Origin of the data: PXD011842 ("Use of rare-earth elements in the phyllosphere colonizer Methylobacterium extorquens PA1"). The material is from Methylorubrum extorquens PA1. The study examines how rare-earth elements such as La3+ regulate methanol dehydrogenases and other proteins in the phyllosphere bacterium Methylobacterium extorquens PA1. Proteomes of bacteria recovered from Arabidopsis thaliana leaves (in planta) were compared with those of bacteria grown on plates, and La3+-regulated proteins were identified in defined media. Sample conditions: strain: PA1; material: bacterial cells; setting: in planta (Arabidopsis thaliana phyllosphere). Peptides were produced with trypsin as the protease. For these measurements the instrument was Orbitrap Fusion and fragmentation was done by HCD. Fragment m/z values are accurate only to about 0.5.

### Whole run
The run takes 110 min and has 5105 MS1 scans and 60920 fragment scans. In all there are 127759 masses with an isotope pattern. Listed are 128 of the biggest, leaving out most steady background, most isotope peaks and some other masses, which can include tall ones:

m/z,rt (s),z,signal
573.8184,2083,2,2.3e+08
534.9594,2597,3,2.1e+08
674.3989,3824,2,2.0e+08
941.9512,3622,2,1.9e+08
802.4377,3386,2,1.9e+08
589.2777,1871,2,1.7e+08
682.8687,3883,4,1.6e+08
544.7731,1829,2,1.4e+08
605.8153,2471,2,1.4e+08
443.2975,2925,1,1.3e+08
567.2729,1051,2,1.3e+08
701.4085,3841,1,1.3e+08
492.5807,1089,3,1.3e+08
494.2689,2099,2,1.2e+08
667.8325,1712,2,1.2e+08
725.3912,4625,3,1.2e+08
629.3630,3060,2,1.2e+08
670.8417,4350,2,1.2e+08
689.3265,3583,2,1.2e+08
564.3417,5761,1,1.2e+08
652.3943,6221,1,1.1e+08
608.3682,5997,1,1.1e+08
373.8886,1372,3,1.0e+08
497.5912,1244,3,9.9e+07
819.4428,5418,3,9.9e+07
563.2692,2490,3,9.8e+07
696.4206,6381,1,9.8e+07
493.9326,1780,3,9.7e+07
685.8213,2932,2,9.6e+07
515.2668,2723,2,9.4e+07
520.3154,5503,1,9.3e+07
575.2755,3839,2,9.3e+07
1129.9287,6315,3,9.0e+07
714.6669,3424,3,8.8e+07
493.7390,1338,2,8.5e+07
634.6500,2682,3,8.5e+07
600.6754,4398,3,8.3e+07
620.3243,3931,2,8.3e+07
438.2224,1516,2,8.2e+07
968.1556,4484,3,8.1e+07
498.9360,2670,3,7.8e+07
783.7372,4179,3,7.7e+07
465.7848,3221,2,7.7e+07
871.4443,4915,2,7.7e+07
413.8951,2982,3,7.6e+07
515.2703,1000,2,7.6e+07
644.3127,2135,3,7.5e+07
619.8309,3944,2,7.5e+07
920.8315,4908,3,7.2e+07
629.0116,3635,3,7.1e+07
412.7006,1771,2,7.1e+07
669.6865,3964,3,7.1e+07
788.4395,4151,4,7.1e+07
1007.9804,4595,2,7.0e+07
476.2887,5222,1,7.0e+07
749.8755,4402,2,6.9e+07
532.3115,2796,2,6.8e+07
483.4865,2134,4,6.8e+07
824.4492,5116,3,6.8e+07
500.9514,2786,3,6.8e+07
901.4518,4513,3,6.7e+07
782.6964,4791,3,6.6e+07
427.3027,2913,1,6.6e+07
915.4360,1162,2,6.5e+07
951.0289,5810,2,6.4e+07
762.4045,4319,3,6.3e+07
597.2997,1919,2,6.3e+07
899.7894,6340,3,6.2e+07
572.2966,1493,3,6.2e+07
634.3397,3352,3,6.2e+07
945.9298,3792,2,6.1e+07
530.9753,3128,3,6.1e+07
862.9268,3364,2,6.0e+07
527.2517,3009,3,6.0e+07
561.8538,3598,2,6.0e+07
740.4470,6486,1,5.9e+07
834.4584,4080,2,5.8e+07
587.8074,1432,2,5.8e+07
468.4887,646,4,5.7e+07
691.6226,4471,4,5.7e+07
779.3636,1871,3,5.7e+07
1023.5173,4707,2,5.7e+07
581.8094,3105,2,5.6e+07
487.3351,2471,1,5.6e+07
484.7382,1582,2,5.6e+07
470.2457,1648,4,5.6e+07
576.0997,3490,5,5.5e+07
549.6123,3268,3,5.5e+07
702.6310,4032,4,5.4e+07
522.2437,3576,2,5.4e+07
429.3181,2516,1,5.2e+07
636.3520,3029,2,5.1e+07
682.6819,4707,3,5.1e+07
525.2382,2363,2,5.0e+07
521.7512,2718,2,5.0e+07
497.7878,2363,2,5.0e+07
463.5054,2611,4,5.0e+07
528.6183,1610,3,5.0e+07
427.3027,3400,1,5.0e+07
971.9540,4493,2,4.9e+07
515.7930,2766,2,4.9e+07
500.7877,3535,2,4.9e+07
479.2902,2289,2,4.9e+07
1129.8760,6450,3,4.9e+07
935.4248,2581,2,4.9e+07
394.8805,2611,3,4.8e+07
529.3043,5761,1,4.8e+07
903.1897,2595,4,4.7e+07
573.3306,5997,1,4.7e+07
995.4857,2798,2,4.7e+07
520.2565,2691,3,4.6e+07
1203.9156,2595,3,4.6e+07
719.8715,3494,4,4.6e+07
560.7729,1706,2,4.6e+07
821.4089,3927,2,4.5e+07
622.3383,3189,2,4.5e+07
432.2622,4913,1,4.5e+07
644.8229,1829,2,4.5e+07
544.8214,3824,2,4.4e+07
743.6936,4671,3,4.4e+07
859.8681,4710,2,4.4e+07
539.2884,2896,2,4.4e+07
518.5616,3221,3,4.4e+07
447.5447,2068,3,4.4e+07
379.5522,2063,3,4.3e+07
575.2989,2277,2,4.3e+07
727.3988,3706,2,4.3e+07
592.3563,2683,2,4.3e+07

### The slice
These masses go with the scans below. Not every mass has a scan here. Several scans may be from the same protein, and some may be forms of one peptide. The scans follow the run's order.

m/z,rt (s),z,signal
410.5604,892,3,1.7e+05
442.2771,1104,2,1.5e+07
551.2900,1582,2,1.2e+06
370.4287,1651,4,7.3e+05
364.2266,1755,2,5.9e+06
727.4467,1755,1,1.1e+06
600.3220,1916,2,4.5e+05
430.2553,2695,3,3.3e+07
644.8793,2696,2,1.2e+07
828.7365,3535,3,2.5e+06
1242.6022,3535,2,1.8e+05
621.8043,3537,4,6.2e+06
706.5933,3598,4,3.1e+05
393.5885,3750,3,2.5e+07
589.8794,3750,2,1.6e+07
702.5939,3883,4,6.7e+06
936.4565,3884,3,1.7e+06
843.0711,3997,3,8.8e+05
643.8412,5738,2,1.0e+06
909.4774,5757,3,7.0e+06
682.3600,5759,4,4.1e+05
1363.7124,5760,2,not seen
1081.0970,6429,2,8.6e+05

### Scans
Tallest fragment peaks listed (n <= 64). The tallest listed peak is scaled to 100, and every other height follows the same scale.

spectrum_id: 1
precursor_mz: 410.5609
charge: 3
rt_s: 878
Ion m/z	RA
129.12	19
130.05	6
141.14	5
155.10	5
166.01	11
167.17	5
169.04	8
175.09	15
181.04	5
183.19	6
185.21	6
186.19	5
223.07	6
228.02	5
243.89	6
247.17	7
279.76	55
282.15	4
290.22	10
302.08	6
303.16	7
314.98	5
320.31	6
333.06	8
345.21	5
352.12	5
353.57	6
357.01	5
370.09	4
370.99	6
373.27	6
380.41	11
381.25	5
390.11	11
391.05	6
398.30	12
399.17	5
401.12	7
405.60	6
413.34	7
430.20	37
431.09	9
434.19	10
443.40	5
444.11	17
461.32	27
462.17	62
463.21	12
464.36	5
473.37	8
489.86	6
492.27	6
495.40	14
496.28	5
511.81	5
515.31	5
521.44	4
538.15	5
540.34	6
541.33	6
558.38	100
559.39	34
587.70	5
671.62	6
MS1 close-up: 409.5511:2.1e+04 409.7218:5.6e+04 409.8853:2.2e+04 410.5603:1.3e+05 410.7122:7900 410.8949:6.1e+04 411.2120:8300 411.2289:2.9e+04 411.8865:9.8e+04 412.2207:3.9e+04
Call: VM[+15.9949]GTGPIPASRK
Confidence in the match: 0.99
Source protein: Beta-ketothiolase (KEC54_19050, A0AAX3WAP5, Methylorubrum extorquens)
Peak annotations: 129.12: y1-H2O, 247.17: b2, 279.76: y5(2+) or b6(2+), 303.16: y2, 390.11: y3, 434.19: a5, 444.11: b5-H2O or y4-NH3, 461.32: y4, 462.17: b5, 463.21: b5 M+1, 558.38: y5, 559.39: y5 M+1

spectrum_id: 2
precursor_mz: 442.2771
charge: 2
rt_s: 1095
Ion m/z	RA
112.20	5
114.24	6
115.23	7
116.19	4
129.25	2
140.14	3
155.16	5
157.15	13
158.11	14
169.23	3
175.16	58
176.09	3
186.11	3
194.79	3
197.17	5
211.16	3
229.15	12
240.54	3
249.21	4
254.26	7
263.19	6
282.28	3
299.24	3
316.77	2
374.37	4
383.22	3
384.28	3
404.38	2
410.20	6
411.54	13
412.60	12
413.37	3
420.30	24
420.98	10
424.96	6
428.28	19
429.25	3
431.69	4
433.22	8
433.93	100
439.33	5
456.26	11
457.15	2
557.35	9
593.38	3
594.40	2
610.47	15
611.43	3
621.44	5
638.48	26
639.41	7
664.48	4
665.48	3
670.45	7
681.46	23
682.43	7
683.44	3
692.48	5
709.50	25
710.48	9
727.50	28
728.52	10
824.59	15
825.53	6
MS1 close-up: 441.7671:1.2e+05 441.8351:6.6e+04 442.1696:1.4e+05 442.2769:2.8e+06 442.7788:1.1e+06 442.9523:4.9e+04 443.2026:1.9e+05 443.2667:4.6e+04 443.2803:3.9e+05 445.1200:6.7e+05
Call: RGITPLAR
Confidence in the match: 0.99
Source protein: Beta-ketothiolase (KEC54_19050, A0AAX3WAP5, Methylorubrum extorquens)
Peak annotations: 157.15: y1-H2O, 158.11: y1-NH3, 175.16: y1, 186.11: a2, 197.17: b2-NH3, 229.15: y2-NH3 or y4(2+), 299.24: a3, 410.20: b4-H2O, 428.28: b4, 429.25: b4 M+1, 433.22: precursor-H2O(2+), 439.33: y4-NH3, 456.26: y4, 457.15: y4 M+1, 557.35: y5, 610.47: a6, 621.44: b6-NH3, 638.48: b6, 639.41: b6 M+1, 670.45: y6, 681.46: a7, 692.48: b7-NH3, 709.50: b7, 727.50: y7, 728.52: y7 M+1

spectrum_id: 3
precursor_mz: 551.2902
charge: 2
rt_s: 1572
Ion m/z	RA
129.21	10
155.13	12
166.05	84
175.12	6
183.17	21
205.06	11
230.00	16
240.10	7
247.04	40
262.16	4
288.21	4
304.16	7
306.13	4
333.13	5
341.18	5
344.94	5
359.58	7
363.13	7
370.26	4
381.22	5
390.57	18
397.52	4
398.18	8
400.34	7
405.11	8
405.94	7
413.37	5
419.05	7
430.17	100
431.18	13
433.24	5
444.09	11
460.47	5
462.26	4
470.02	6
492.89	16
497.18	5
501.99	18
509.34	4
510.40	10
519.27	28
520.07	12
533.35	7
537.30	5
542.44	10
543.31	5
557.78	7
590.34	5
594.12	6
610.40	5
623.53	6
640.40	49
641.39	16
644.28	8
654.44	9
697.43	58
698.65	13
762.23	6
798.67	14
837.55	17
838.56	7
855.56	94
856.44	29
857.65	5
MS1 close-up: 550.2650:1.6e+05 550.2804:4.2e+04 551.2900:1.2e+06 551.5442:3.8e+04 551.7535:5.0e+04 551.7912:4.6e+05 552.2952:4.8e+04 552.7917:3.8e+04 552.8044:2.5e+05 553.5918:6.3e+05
Against scan 1, this peptide measures about 128.10 Da lighter. Shared peaks include scan 1's b2 and b5. Moved by the same mass: scan 1's y2 to 175.12 (y1 here), y3 to 262.16 (y2 here), y4 to 333.13 (y3 here), y5 to 430.17 (y4 here).
Call: VM[+15.9949]GTGPIPASR
Confidence in the match: 0.99
Source protein: Beta-ketothiolase (KEC54_19050, A0AAX3WAP5, Methylorubrum extorquens)
Peak annotations: 175.12: y1, 247.04: b2, 262.16: y2, 304.16: b3, 333.13: y3, 405.11: b4, 430.17: y4, 431.18: y4 M+1, 444.09: b5-H2O, 462.26: b5, 492.89: y10-H2O(2+), 501.99: y10(2+), 542.44: precursor-H2O(2+), 640.40: y6, 641.39: y6 M+1, 654.44: b7-H2O, 697.43: y7, 798.67: y8, 837.55: y9-H2O, 855.56: y9, 856.44: y9 M+1

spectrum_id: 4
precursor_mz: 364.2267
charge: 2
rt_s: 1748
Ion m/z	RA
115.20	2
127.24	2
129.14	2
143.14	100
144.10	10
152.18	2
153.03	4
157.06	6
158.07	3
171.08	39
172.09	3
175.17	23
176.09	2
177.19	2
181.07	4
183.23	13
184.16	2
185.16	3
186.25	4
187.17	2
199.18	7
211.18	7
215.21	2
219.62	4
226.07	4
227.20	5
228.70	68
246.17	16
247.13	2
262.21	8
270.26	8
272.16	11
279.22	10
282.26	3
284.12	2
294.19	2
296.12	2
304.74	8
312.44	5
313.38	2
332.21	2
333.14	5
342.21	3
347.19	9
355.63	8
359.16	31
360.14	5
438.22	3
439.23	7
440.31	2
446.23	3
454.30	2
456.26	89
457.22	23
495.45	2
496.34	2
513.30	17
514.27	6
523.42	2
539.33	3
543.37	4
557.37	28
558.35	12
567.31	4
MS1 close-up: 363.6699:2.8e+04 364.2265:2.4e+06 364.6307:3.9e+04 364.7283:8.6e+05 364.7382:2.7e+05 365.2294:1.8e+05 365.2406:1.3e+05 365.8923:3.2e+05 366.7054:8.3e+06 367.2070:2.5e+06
Against scan 2, this peptide measures about 156.10 Da lighter. The peaks in common include scan 2's y1, y4 and y5. Shifted by that mass: scan 2's b4 to 272.16 (b3 here).
Call: GITPLAR
Confidence in the match: 0.99
Source protein: Beta-ketothiolase (KEC54_19050, A0AAX3WAP5, Methylorubrum extorquens)
Peak annotations: 143.14: a2, 153.03: b2-H2O, 157.06: y1-H2O, 171.08: b2, 175.17: y1, 228.70: y4(2+), 246.17: y2, 270.26: y5-H2O(2+), 272.16: b3, 279.22: y5(2+), 342.21: y3-NH3, 359.16: y3, 360.14: y3 M+1, 439.23: y4-NH3, 440.31: y4-NH3 M+1, 454.30: a5, 456.26: y4, 457.22: y4 M+1, 539.33: y5-H2O, 557.37: y5, 558.35: y5 M+1

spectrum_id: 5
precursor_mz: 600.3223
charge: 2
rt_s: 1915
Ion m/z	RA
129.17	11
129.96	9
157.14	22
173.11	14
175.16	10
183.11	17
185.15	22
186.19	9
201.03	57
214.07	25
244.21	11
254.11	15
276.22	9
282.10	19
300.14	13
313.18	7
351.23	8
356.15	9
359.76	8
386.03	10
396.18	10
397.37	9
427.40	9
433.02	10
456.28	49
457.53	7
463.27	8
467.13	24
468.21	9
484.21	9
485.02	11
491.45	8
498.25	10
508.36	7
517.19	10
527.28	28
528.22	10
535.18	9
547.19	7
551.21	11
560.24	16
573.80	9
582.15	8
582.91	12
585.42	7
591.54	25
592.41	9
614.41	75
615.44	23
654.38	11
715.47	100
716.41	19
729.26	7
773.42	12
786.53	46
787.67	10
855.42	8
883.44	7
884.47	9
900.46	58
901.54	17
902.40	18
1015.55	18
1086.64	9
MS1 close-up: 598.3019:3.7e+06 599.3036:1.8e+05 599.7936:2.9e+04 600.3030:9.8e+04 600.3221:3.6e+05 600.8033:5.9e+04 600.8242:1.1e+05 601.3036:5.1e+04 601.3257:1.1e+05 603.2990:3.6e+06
Call: EAVNATSAPLAR
Confidence in the match: 0.99
Source protein: Uncharacterized protein (TK0001_3557, A0A1P8QUE8, Methylorubrum extorquens)
Peak annotations: 157.14: y1-H2O, 173.11: a2, 175.16: y1, 183.11: b2-H2O, 201.03: b2, 282.10: b3-H2O, 300.14: b3, 396.18: b4-H2O, 456.28: y4, 467.13: b5-H2O, 491.45: y10-H2O(2+), 527.28: y5, 528.22: y5 M+1, 591.54: precursor-H2O(2+), 614.41: y6, 615.44: y6 M+1, 715.47: y7, 716.41: y7 M+1, 786.53: y8, 787.67: y8 M+1, 883.44: y9-NH3, 900.46: y9, 901.54: y9 M+1

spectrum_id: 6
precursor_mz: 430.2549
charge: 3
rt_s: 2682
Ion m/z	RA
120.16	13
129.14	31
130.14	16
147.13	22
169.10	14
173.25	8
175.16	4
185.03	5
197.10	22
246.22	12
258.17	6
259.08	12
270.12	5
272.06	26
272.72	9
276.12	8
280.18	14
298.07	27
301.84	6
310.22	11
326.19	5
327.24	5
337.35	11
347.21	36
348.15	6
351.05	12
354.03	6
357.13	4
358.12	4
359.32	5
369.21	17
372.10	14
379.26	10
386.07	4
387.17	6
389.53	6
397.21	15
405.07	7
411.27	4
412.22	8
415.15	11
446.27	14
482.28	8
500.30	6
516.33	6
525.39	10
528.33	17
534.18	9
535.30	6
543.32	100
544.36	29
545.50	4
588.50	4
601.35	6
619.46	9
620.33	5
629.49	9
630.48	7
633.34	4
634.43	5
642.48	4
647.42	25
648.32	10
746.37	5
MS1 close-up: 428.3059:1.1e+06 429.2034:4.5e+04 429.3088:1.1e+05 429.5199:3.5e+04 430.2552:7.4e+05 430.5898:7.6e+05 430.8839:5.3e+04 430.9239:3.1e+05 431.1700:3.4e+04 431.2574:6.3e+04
Call: FKEEIVPVTVK
Confidence in the match: 0.99
Source protein: Beta-ketothiolase (KEC54_19050, A0AAX3WAP5, Methylorubrum extorquens)
Peak annotations: 120.16: imm F, 129.14: y1-H2O, 147.13: y1, 246.22: y2, 258.17: b2-H2O, 272.06: y5(2+), 276.12: b2, 347.21: y3, 387.17: b3-H2O, 446.27: y4, 516.33: b4-H2O, 525.39: y5-H2O, 534.18: b4, 543.32: y5, 544.36: y5 M+1, 642.48: y6, 647.42: b5, 648.32: b5 M+1, 746.37: b6

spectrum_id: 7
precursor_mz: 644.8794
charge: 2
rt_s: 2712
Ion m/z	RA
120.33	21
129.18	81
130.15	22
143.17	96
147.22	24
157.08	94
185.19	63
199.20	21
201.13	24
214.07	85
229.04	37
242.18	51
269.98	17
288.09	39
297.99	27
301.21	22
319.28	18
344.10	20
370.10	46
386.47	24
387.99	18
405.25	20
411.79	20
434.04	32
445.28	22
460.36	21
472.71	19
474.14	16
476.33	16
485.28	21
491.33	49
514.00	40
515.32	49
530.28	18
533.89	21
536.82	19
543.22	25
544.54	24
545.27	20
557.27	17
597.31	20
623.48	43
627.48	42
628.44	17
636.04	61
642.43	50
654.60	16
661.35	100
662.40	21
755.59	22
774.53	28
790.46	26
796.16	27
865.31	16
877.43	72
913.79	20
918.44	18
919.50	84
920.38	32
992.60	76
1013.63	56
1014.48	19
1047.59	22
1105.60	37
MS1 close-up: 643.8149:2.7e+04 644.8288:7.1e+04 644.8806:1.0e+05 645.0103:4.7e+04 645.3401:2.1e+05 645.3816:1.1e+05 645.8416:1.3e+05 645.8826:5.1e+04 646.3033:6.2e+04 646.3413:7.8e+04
The same neutral mass as scan 6, in a different charge state and at about the same time. The peaks in common include that scan's y1, y5 and y6.
Call: FKEEIVPVTVK
Confidence in the match: 0.99
Source protein: Beta-ketothiolase (KEC54_19050, A0AAX3WAP5, Methylorubrum extorquens)
Peak annotations: 129.18: y1-H2O, 147.22: y1, 405.25: b3, 543.22: y5, 636.04: precursor-H2O(2+), 642.43: y6, 755.59: y7, 1013.63: y9, 1014.48: y9 M+1

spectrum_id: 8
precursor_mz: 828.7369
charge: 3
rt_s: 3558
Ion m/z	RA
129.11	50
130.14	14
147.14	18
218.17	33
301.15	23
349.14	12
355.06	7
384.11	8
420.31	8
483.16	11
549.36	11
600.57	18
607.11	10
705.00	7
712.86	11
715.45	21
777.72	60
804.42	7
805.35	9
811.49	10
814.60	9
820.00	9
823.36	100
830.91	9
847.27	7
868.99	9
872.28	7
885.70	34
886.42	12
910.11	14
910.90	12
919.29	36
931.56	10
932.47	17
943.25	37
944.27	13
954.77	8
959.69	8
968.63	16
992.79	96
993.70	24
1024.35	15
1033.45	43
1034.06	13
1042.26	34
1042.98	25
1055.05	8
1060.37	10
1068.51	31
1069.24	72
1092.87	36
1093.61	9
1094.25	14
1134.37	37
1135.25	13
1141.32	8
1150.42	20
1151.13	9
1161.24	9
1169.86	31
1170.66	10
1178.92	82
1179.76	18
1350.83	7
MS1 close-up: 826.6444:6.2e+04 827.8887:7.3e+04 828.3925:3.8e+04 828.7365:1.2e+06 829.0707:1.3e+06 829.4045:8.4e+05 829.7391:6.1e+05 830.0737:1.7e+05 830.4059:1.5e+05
Call: KGDTVVDTDEYIRDGATVEAMAK
Confidence in the match: 0.99
Source protein: Beta-ketothiolase (KEC54_19050, A0AAX3WAP5, Methylorubrum extorquens)
Peak annotations: 129.11: y1-H2O, 147.14: y1, 218.17: y2, 301.15: b3, 349.14: y3, 420.31: y4, 549.36: y5, 712.86: y13(2+) or b20(3+), 715.45: b7, 777.72: y14(2+), 804.42: b14(2+), 885.70: y16(2+), 910.11: b17-H2O(2+), 919.29: b17(2+), 931.56: b9, 943.25: y17(2+), 959.69: b18-H2O(2+), 968.63: b18(2+), 992.79: y18(2+), 1033.45: b19(2+), 1042.26: y19(2+), 1068.51: b20(2+), 1092.87: y20(2+), 1134.37: b21(2+), 1141.32: y21-H2O(2+), 1150.42: y21(2+), 1169.86: b22(2+), 1178.92: y22(2+)

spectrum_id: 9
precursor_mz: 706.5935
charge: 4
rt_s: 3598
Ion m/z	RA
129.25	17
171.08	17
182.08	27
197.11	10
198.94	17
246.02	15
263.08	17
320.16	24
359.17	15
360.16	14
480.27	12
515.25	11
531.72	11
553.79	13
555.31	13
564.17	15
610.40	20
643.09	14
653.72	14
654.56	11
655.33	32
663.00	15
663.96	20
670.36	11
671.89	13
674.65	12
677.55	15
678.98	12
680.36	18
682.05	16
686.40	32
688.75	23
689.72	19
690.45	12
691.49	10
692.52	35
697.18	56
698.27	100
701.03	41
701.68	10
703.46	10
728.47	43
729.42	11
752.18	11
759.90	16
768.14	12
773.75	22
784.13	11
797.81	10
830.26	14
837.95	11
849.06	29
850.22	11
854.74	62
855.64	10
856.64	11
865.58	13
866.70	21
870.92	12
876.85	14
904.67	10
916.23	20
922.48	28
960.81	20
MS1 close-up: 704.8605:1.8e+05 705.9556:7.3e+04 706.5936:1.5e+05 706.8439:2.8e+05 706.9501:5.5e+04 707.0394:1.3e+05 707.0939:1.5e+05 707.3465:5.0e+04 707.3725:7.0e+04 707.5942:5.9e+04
Call: DM[+15.9949]GWDDEKVNVNGGAIAIGHPIGASGAR
Confidence in the match: 0.99
Source protein: Beta-ketothiolase (KEC54_19050, A0AAX3WAP5, Methylorubrum extorquens)
Peak annotations: 263.08: b2, 320.16: b3, 674.65: y15(2+), 697.18: y22(3+), 728.47: y8, 729.42: y8 M+1, 759.90: y17(2+), 854.74: y26(3+), 865.58: y9, 866.70: y19(2+), 916.23: y20(2+), 922.48: y10

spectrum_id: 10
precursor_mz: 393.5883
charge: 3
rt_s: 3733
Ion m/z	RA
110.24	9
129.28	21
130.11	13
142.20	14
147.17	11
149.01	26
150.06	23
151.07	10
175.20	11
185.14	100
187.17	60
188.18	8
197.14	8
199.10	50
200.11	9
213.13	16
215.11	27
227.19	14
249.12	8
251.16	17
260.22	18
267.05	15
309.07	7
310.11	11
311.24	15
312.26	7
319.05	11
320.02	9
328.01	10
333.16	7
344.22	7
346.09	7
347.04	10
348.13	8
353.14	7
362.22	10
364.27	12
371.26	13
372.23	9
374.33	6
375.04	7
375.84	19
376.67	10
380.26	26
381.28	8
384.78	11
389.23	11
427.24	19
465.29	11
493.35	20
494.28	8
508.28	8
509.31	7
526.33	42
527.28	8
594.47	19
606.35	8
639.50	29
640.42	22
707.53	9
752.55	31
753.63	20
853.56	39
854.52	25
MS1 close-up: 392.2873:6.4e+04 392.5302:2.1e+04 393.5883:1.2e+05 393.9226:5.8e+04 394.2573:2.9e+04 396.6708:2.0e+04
Call: VLITLLHELK
Confidence in the match: 0.99
Source protein: Beta-ketothiolase (KEC54_19050, A0AAX3WAP5, Methylorubrum extorquens)
Peak annotations: 110.24: imm H, 147.17: y1, 185.14: a2, 213.13: b2, 260.22: y2, 371.26: y3-H2O, 389.23: y3, 427.24: b4 or y7(2+), 526.33: y4, 527.28: y4 M+1, 639.50: y5, 752.55: y6, 853.56: y7, 854.52: y7 M+1

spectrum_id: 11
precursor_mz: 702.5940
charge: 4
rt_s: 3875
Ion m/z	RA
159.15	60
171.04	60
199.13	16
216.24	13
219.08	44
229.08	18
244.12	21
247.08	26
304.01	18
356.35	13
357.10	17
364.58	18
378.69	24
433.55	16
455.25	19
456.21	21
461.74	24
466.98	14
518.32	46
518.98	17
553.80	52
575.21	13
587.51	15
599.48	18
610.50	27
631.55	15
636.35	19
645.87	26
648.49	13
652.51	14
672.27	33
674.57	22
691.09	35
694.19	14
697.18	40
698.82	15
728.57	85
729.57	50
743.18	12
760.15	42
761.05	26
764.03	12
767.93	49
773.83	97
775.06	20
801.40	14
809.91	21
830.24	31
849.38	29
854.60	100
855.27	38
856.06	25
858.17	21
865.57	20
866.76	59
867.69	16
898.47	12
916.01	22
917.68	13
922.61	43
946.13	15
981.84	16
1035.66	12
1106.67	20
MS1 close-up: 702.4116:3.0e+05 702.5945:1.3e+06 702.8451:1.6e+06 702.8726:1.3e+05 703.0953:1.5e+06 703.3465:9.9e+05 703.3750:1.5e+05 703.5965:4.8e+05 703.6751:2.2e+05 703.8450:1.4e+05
Relative to scan 9, the neutral mass is about 16.00 Da lighter. Recurring here: scan 9's y9, y10, y15(2+), y17(2+), y19(2+), y20(2+), y22(3+) and y26(3+). Moved by the same mass: that scan's b2 to 247.08, b3 to 304.01.
Call: DMGWDDEKVNVNGGAIAIGHPIGASGAR
Confidence in the match: 0.99
Source protein: Beta-ketothiolase (KEC54_19050, A0AAX3WAP5, Methylorubrum extorquens)
Peak annotations: 159.15: imm W, 219.08: a2, 247.08: b2, 304.01: b3, 433.55: y9(2+), 518.32: y6, 610.50: y13(2+), 631.55: y7, 674.57: y15(2+), 697.18: y22(3+), 728.57: y8, 729.57: y8 M+1, 760.15: y17(2+), 773.83: y24(3+), 809.91: y18(2+), 849.38: b7, 854.60: y26(3+), 865.57: y9, 866.76: y19(2+), 898.47: y27(3+), 916.01: y20(2+), 922.61: y10, 1035.66: y11, 1106.67: y12

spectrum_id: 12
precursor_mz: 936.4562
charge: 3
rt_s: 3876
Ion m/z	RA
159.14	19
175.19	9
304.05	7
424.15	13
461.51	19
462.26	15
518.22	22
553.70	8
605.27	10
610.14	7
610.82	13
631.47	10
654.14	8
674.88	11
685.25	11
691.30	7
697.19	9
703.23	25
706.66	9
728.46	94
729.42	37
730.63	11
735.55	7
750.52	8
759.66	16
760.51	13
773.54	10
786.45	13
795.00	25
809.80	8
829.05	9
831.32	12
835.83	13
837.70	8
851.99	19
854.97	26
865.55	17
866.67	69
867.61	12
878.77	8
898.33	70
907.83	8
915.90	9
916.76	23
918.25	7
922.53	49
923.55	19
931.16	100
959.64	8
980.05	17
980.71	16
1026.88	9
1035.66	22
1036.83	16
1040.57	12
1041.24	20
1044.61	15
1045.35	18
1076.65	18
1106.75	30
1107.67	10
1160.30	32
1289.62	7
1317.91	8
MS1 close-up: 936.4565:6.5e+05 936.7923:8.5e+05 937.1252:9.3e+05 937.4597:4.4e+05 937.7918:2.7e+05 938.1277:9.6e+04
Same neutral mass as scan 11, at another charge and at about the same time. The peaks in common include that scan's y11, y12, y15(2+), y18(2+), y19(2+), y20(2+), y22(3+) and y27(3+).
Call: DMGWDDEKVNVNGGAIAIGHPIGASGAR
Confidence in the match: 0.99
Source protein: Beta-ketothiolase (KEC54_19050, A0AAX3WAP5, Methylorubrum extorquens)
Peak annotations: 159.14: imm W, 175.19: y1, 304.05: b3, 461.51: y5, 518.22: y6, 553.70: y12(2+), 605.27: b5, 631.47: y7, 654.14: y21(3+), 674.88: y15(2+), 697.19: y22(3+), 703.23: y16(2+), 728.46: y8, 729.42: y8 M+1, 735.55: y23(3+), 750.52: b14-H2O(2+), 759.66: b14(2+), 795.00: b15(2+), 809.80: y18(2+), 831.32: b7-H2O, 835.83: y25(3+) or b25(3+), 865.55: y9, 866.67: y19(2+), 898.33: y27(3+), 915.90: y20(2+), 922.53: y10, 923.55: y10 M+1, 980.05: y21(2+), 1035.66: y11, 1036.83: y11 M+1, 1040.57: b20(2+), 1044.61: y22(2+), 1076.65: b9, 1106.75: y12, 1107.67: y12 M+1, 1289.62: b11

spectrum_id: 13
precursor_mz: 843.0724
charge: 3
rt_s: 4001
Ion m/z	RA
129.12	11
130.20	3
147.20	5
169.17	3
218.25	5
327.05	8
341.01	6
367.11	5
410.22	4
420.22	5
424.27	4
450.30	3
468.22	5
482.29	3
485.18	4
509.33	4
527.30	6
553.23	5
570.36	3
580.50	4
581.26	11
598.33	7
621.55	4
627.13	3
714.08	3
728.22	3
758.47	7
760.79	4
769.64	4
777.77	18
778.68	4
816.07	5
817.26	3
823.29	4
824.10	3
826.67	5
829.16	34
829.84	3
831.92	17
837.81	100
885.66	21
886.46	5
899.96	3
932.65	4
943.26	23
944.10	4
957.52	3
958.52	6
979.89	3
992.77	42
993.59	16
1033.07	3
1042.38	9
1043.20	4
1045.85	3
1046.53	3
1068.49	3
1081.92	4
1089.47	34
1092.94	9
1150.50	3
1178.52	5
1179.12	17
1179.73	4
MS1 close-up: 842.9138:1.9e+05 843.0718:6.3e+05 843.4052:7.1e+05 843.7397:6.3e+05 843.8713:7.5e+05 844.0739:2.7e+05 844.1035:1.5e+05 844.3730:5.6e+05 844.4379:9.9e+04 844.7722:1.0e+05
Compared with scan 8, this peptide measures about 43.01 Da heavier. The peaks in common include that scan's y1, y2, y4, y14(2+), y16(2+), y17(2+), y19(2+) and y20(2+). Shifted by that mass: that scan's b7 to 758.47.
Call: [+43.0058]-KGDTVVDTDEYIRDGATVEAMAK
Confidence in the match: 0.60
Source protein: Beta-ketothiolase (KEC54_19050, A0AAX3WAP5, Methylorubrum extorquens), if the peptide is right
Peak annotations: 129.12: y1-H2O, 147.20: y1, 218.25: y2, 327.05: b3-NH3, 420.22: y4, 527.30: b5-NH3, 758.47: b7, 777.77: y14(2+), 885.66: y16(2+), 943.26: y17(2+), 957.52: b9-NH3, 992.77: y18(2+) or y10, 1042.38: y19(2+), 1092.94: y20(2+)

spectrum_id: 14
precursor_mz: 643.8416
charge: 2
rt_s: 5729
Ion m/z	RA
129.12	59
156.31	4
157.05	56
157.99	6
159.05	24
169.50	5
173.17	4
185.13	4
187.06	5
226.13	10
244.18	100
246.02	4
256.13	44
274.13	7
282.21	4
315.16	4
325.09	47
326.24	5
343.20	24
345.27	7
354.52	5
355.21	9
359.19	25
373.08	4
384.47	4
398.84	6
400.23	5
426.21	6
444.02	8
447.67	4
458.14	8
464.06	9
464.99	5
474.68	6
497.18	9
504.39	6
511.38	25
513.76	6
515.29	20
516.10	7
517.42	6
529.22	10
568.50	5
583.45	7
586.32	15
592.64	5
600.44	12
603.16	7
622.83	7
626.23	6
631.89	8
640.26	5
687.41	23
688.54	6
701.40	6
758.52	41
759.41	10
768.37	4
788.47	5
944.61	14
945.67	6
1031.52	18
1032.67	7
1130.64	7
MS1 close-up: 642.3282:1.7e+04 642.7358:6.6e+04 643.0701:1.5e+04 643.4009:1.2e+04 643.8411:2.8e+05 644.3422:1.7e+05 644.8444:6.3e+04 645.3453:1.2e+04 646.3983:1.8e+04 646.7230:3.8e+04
Call: [+43.0058]-IVSWATAGVDPK
Confidence in the match: 0.90
Source protein: Beta-ketothiolase (KEC54_19050, A0AAX3WAP5, Methylorubrum extorquens)
Peak annotations: 129.12: a1, 157.05: b1, 159.05: imm W, 226.13: y2-H2O, 244.18: y2, 256.13: b2, 315.16: a3, 325.09: b3-H2O, 343.20: b3, 359.19: y3, 458.14: y4, 497.18: y5-H2O, 511.38: b4-H2O, 515.29: y5, 516.10: y5 M+1, 529.22: b4, 586.32: y6, 600.44: b5, 687.41: y7, 688.54: y7 M+1, 701.40: b6, 758.52: y8, 759.41: y8 M+1, 944.61: y9, 945.67: y9 M+1, 1031.52: y10, 1032.67: y10 M+1, 1130.64: y11

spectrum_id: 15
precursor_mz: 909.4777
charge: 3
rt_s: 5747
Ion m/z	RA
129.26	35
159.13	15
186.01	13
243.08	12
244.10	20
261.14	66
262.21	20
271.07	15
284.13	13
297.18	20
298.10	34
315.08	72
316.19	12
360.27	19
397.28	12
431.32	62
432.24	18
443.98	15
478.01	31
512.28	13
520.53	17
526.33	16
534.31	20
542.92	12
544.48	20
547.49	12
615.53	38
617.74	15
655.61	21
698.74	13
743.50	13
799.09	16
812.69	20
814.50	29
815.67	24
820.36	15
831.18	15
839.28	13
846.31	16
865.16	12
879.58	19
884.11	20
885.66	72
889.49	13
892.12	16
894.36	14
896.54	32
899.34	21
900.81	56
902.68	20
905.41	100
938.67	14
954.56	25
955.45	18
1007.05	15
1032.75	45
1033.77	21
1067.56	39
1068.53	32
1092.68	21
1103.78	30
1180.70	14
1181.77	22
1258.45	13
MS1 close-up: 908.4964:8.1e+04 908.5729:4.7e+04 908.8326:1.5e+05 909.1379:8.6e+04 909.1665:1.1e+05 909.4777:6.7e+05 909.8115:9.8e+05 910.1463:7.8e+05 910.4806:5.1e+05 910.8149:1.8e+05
Call: AGWKPADLDLIEANEAFAAQALAVNK
Confidence in the match: 0.99
Source protein: Beta-ketothiolase (KEC54_19050, A0AAX3WAP5, Methylorubrum extorquens)
Peak annotations: 129.26: b2 or y1-H2O, 159.13: imm W, 261.14: y2, 271.07: b5(2+), 297.18: b3-H2O, 315.08: b3, 360.27: y3, 431.32: y4, 432.24: y4 M+1, 478.01: b9(2+), 526.33: y5-H2O, 534.31: b10(2+), 544.48: y5, 615.53: y6, 655.61: b12(2+), 743.50: y7, 812.69: b15(2+), 814.50: y8, 885.66: y9, 954.56: b9, 955.45: b9 M+1, 1032.75: y10, 1033.77: y10 M+1, 1067.56: b10, 1068.53: b10 M+1, 1103.78: y11, 1180.70: b11

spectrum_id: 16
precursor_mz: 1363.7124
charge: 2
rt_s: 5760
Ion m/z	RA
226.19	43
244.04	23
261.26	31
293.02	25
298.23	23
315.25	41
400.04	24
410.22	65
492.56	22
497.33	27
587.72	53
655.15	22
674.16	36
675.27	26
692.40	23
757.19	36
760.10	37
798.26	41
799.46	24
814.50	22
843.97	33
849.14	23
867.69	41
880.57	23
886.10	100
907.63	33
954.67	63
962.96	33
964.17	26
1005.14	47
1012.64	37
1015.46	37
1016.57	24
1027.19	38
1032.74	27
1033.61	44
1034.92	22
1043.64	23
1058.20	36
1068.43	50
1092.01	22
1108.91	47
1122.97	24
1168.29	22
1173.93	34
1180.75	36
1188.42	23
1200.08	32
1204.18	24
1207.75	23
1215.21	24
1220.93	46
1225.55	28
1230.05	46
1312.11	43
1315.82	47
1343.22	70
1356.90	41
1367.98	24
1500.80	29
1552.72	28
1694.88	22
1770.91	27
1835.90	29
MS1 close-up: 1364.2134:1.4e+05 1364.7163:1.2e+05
The same neutral mass as scan 15, at another charge and at about the same time. Recurring here: that scan's b3, b9, b11, y2, y8 and y10.
Call: AGWKPADLDLIEANEAFAAQALAVNK
Confidence in the match: 0.85
Source protein: Beta-ketothiolase (KEC54_19050, A0AAX3WAP5, Methylorubrum extorquens)
Peak annotations: 261.26: y2, 298.23: b3-NH3, 315.25: b3, 674.16: y13(2+), 814.50: y8, 867.69: y9-H2O, 954.67: b9, 1032.74: y10, 1180.75: b11, 1694.88: b16

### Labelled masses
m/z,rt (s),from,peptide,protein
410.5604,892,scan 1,VM[+15.9949]GTGPIPASRK,Beta-ketothiolase (A0AAX3WAP5)
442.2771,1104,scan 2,RGITPLAR,Beta-ketothiolase (A0AAX3WAP5)
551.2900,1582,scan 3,VM[+15.9949]GTGPIPASR,Beta-ketothiolase (A0AAX3WAP5)
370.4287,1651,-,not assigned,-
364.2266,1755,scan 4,GITPLAR,Beta-ketothiolase (A0AAX3WAP5)
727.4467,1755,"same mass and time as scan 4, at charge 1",GITPLAR,Beta-ketothiolase (A0AAX3WAP5)
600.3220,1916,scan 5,EAVNATSAPLAR,Uncharacterized protein (A0A1P8QUE8)
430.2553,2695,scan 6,FKEEIVPVTVK,Beta-ketothiolase (A0AAX3WAP5)
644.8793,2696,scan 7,FKEEIVPVTVK,Beta-ketothiolase (A0AAX3WAP5)
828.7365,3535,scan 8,KGDTVVDTDEYIRDGATVEAMAK,Beta-ketothiolase (A0AAX3WAP5)
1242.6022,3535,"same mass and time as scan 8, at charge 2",KGDTVVDTDEYIRDGATVEAMAK,Beta-ketothiolase (A0AAX3WAP5)
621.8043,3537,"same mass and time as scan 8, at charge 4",KGDTVVDTDEYIRDGATVEAMAK,Beta-ketothiolase (A0AAX3WAP5)
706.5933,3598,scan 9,DM[+15.9949]GWDDEKVNVNGGAIAIGHPIGASGAR,Beta-ketothiolase (A0AAX3WAP5)
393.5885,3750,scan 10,VLITLLHELK,Beta-ketothiolase (A0AAX3WAP5)
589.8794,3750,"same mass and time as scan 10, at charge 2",VLITLLHELK,Beta-ketothiolase (A0AAX3WAP5)
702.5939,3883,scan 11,DMGWDDEKVNVNGGAIAIGHPIGASGAR,Beta-ketothiolase (A0AAX3WAP5)
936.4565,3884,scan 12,DMGWDDEKVNVNGGAIAIGHPIGASGAR,Beta-ketothiolase (A0AAX3WAP5)
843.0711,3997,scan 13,[+43.0058]-KGDTVVDTDEYIRDGATVEAMAK (uncertain),"Beta-ketothiolase (A0AAX3WAP5), if the peptide is right"
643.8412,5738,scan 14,[+43.0058]-IVSWATAGVDPK,Beta-ketothiolase (A0AAX3WAP5)
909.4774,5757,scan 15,AGWKPADLDLIEANEAFAAQALAVNK,Beta-ketothiolase (A0AAX3WAP5)
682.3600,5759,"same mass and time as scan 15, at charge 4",AGWKPADLDLIEANEAFAAQALAVNK,Beta-ketothiolase (A0AAX3WAP5)
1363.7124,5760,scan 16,AGWKPADLDLIEANEAFAAQALAVNK,Beta-ketothiolase (A0AAX3WAP5)
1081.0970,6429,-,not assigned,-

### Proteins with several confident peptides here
- Scans 1, 2, 3, 4, 6, 7, 8, 9, 10, 11, 12, 14, 15 and 16: 10 peptides of Beta-ketothiolase (KEC54_19050, A0AAX3WAP5, Methylorubrum extorquens). These scans cover residues 197-207, 210-232, 269-300 and 305-368 of its 394 residues. Scan 13 may belong here too.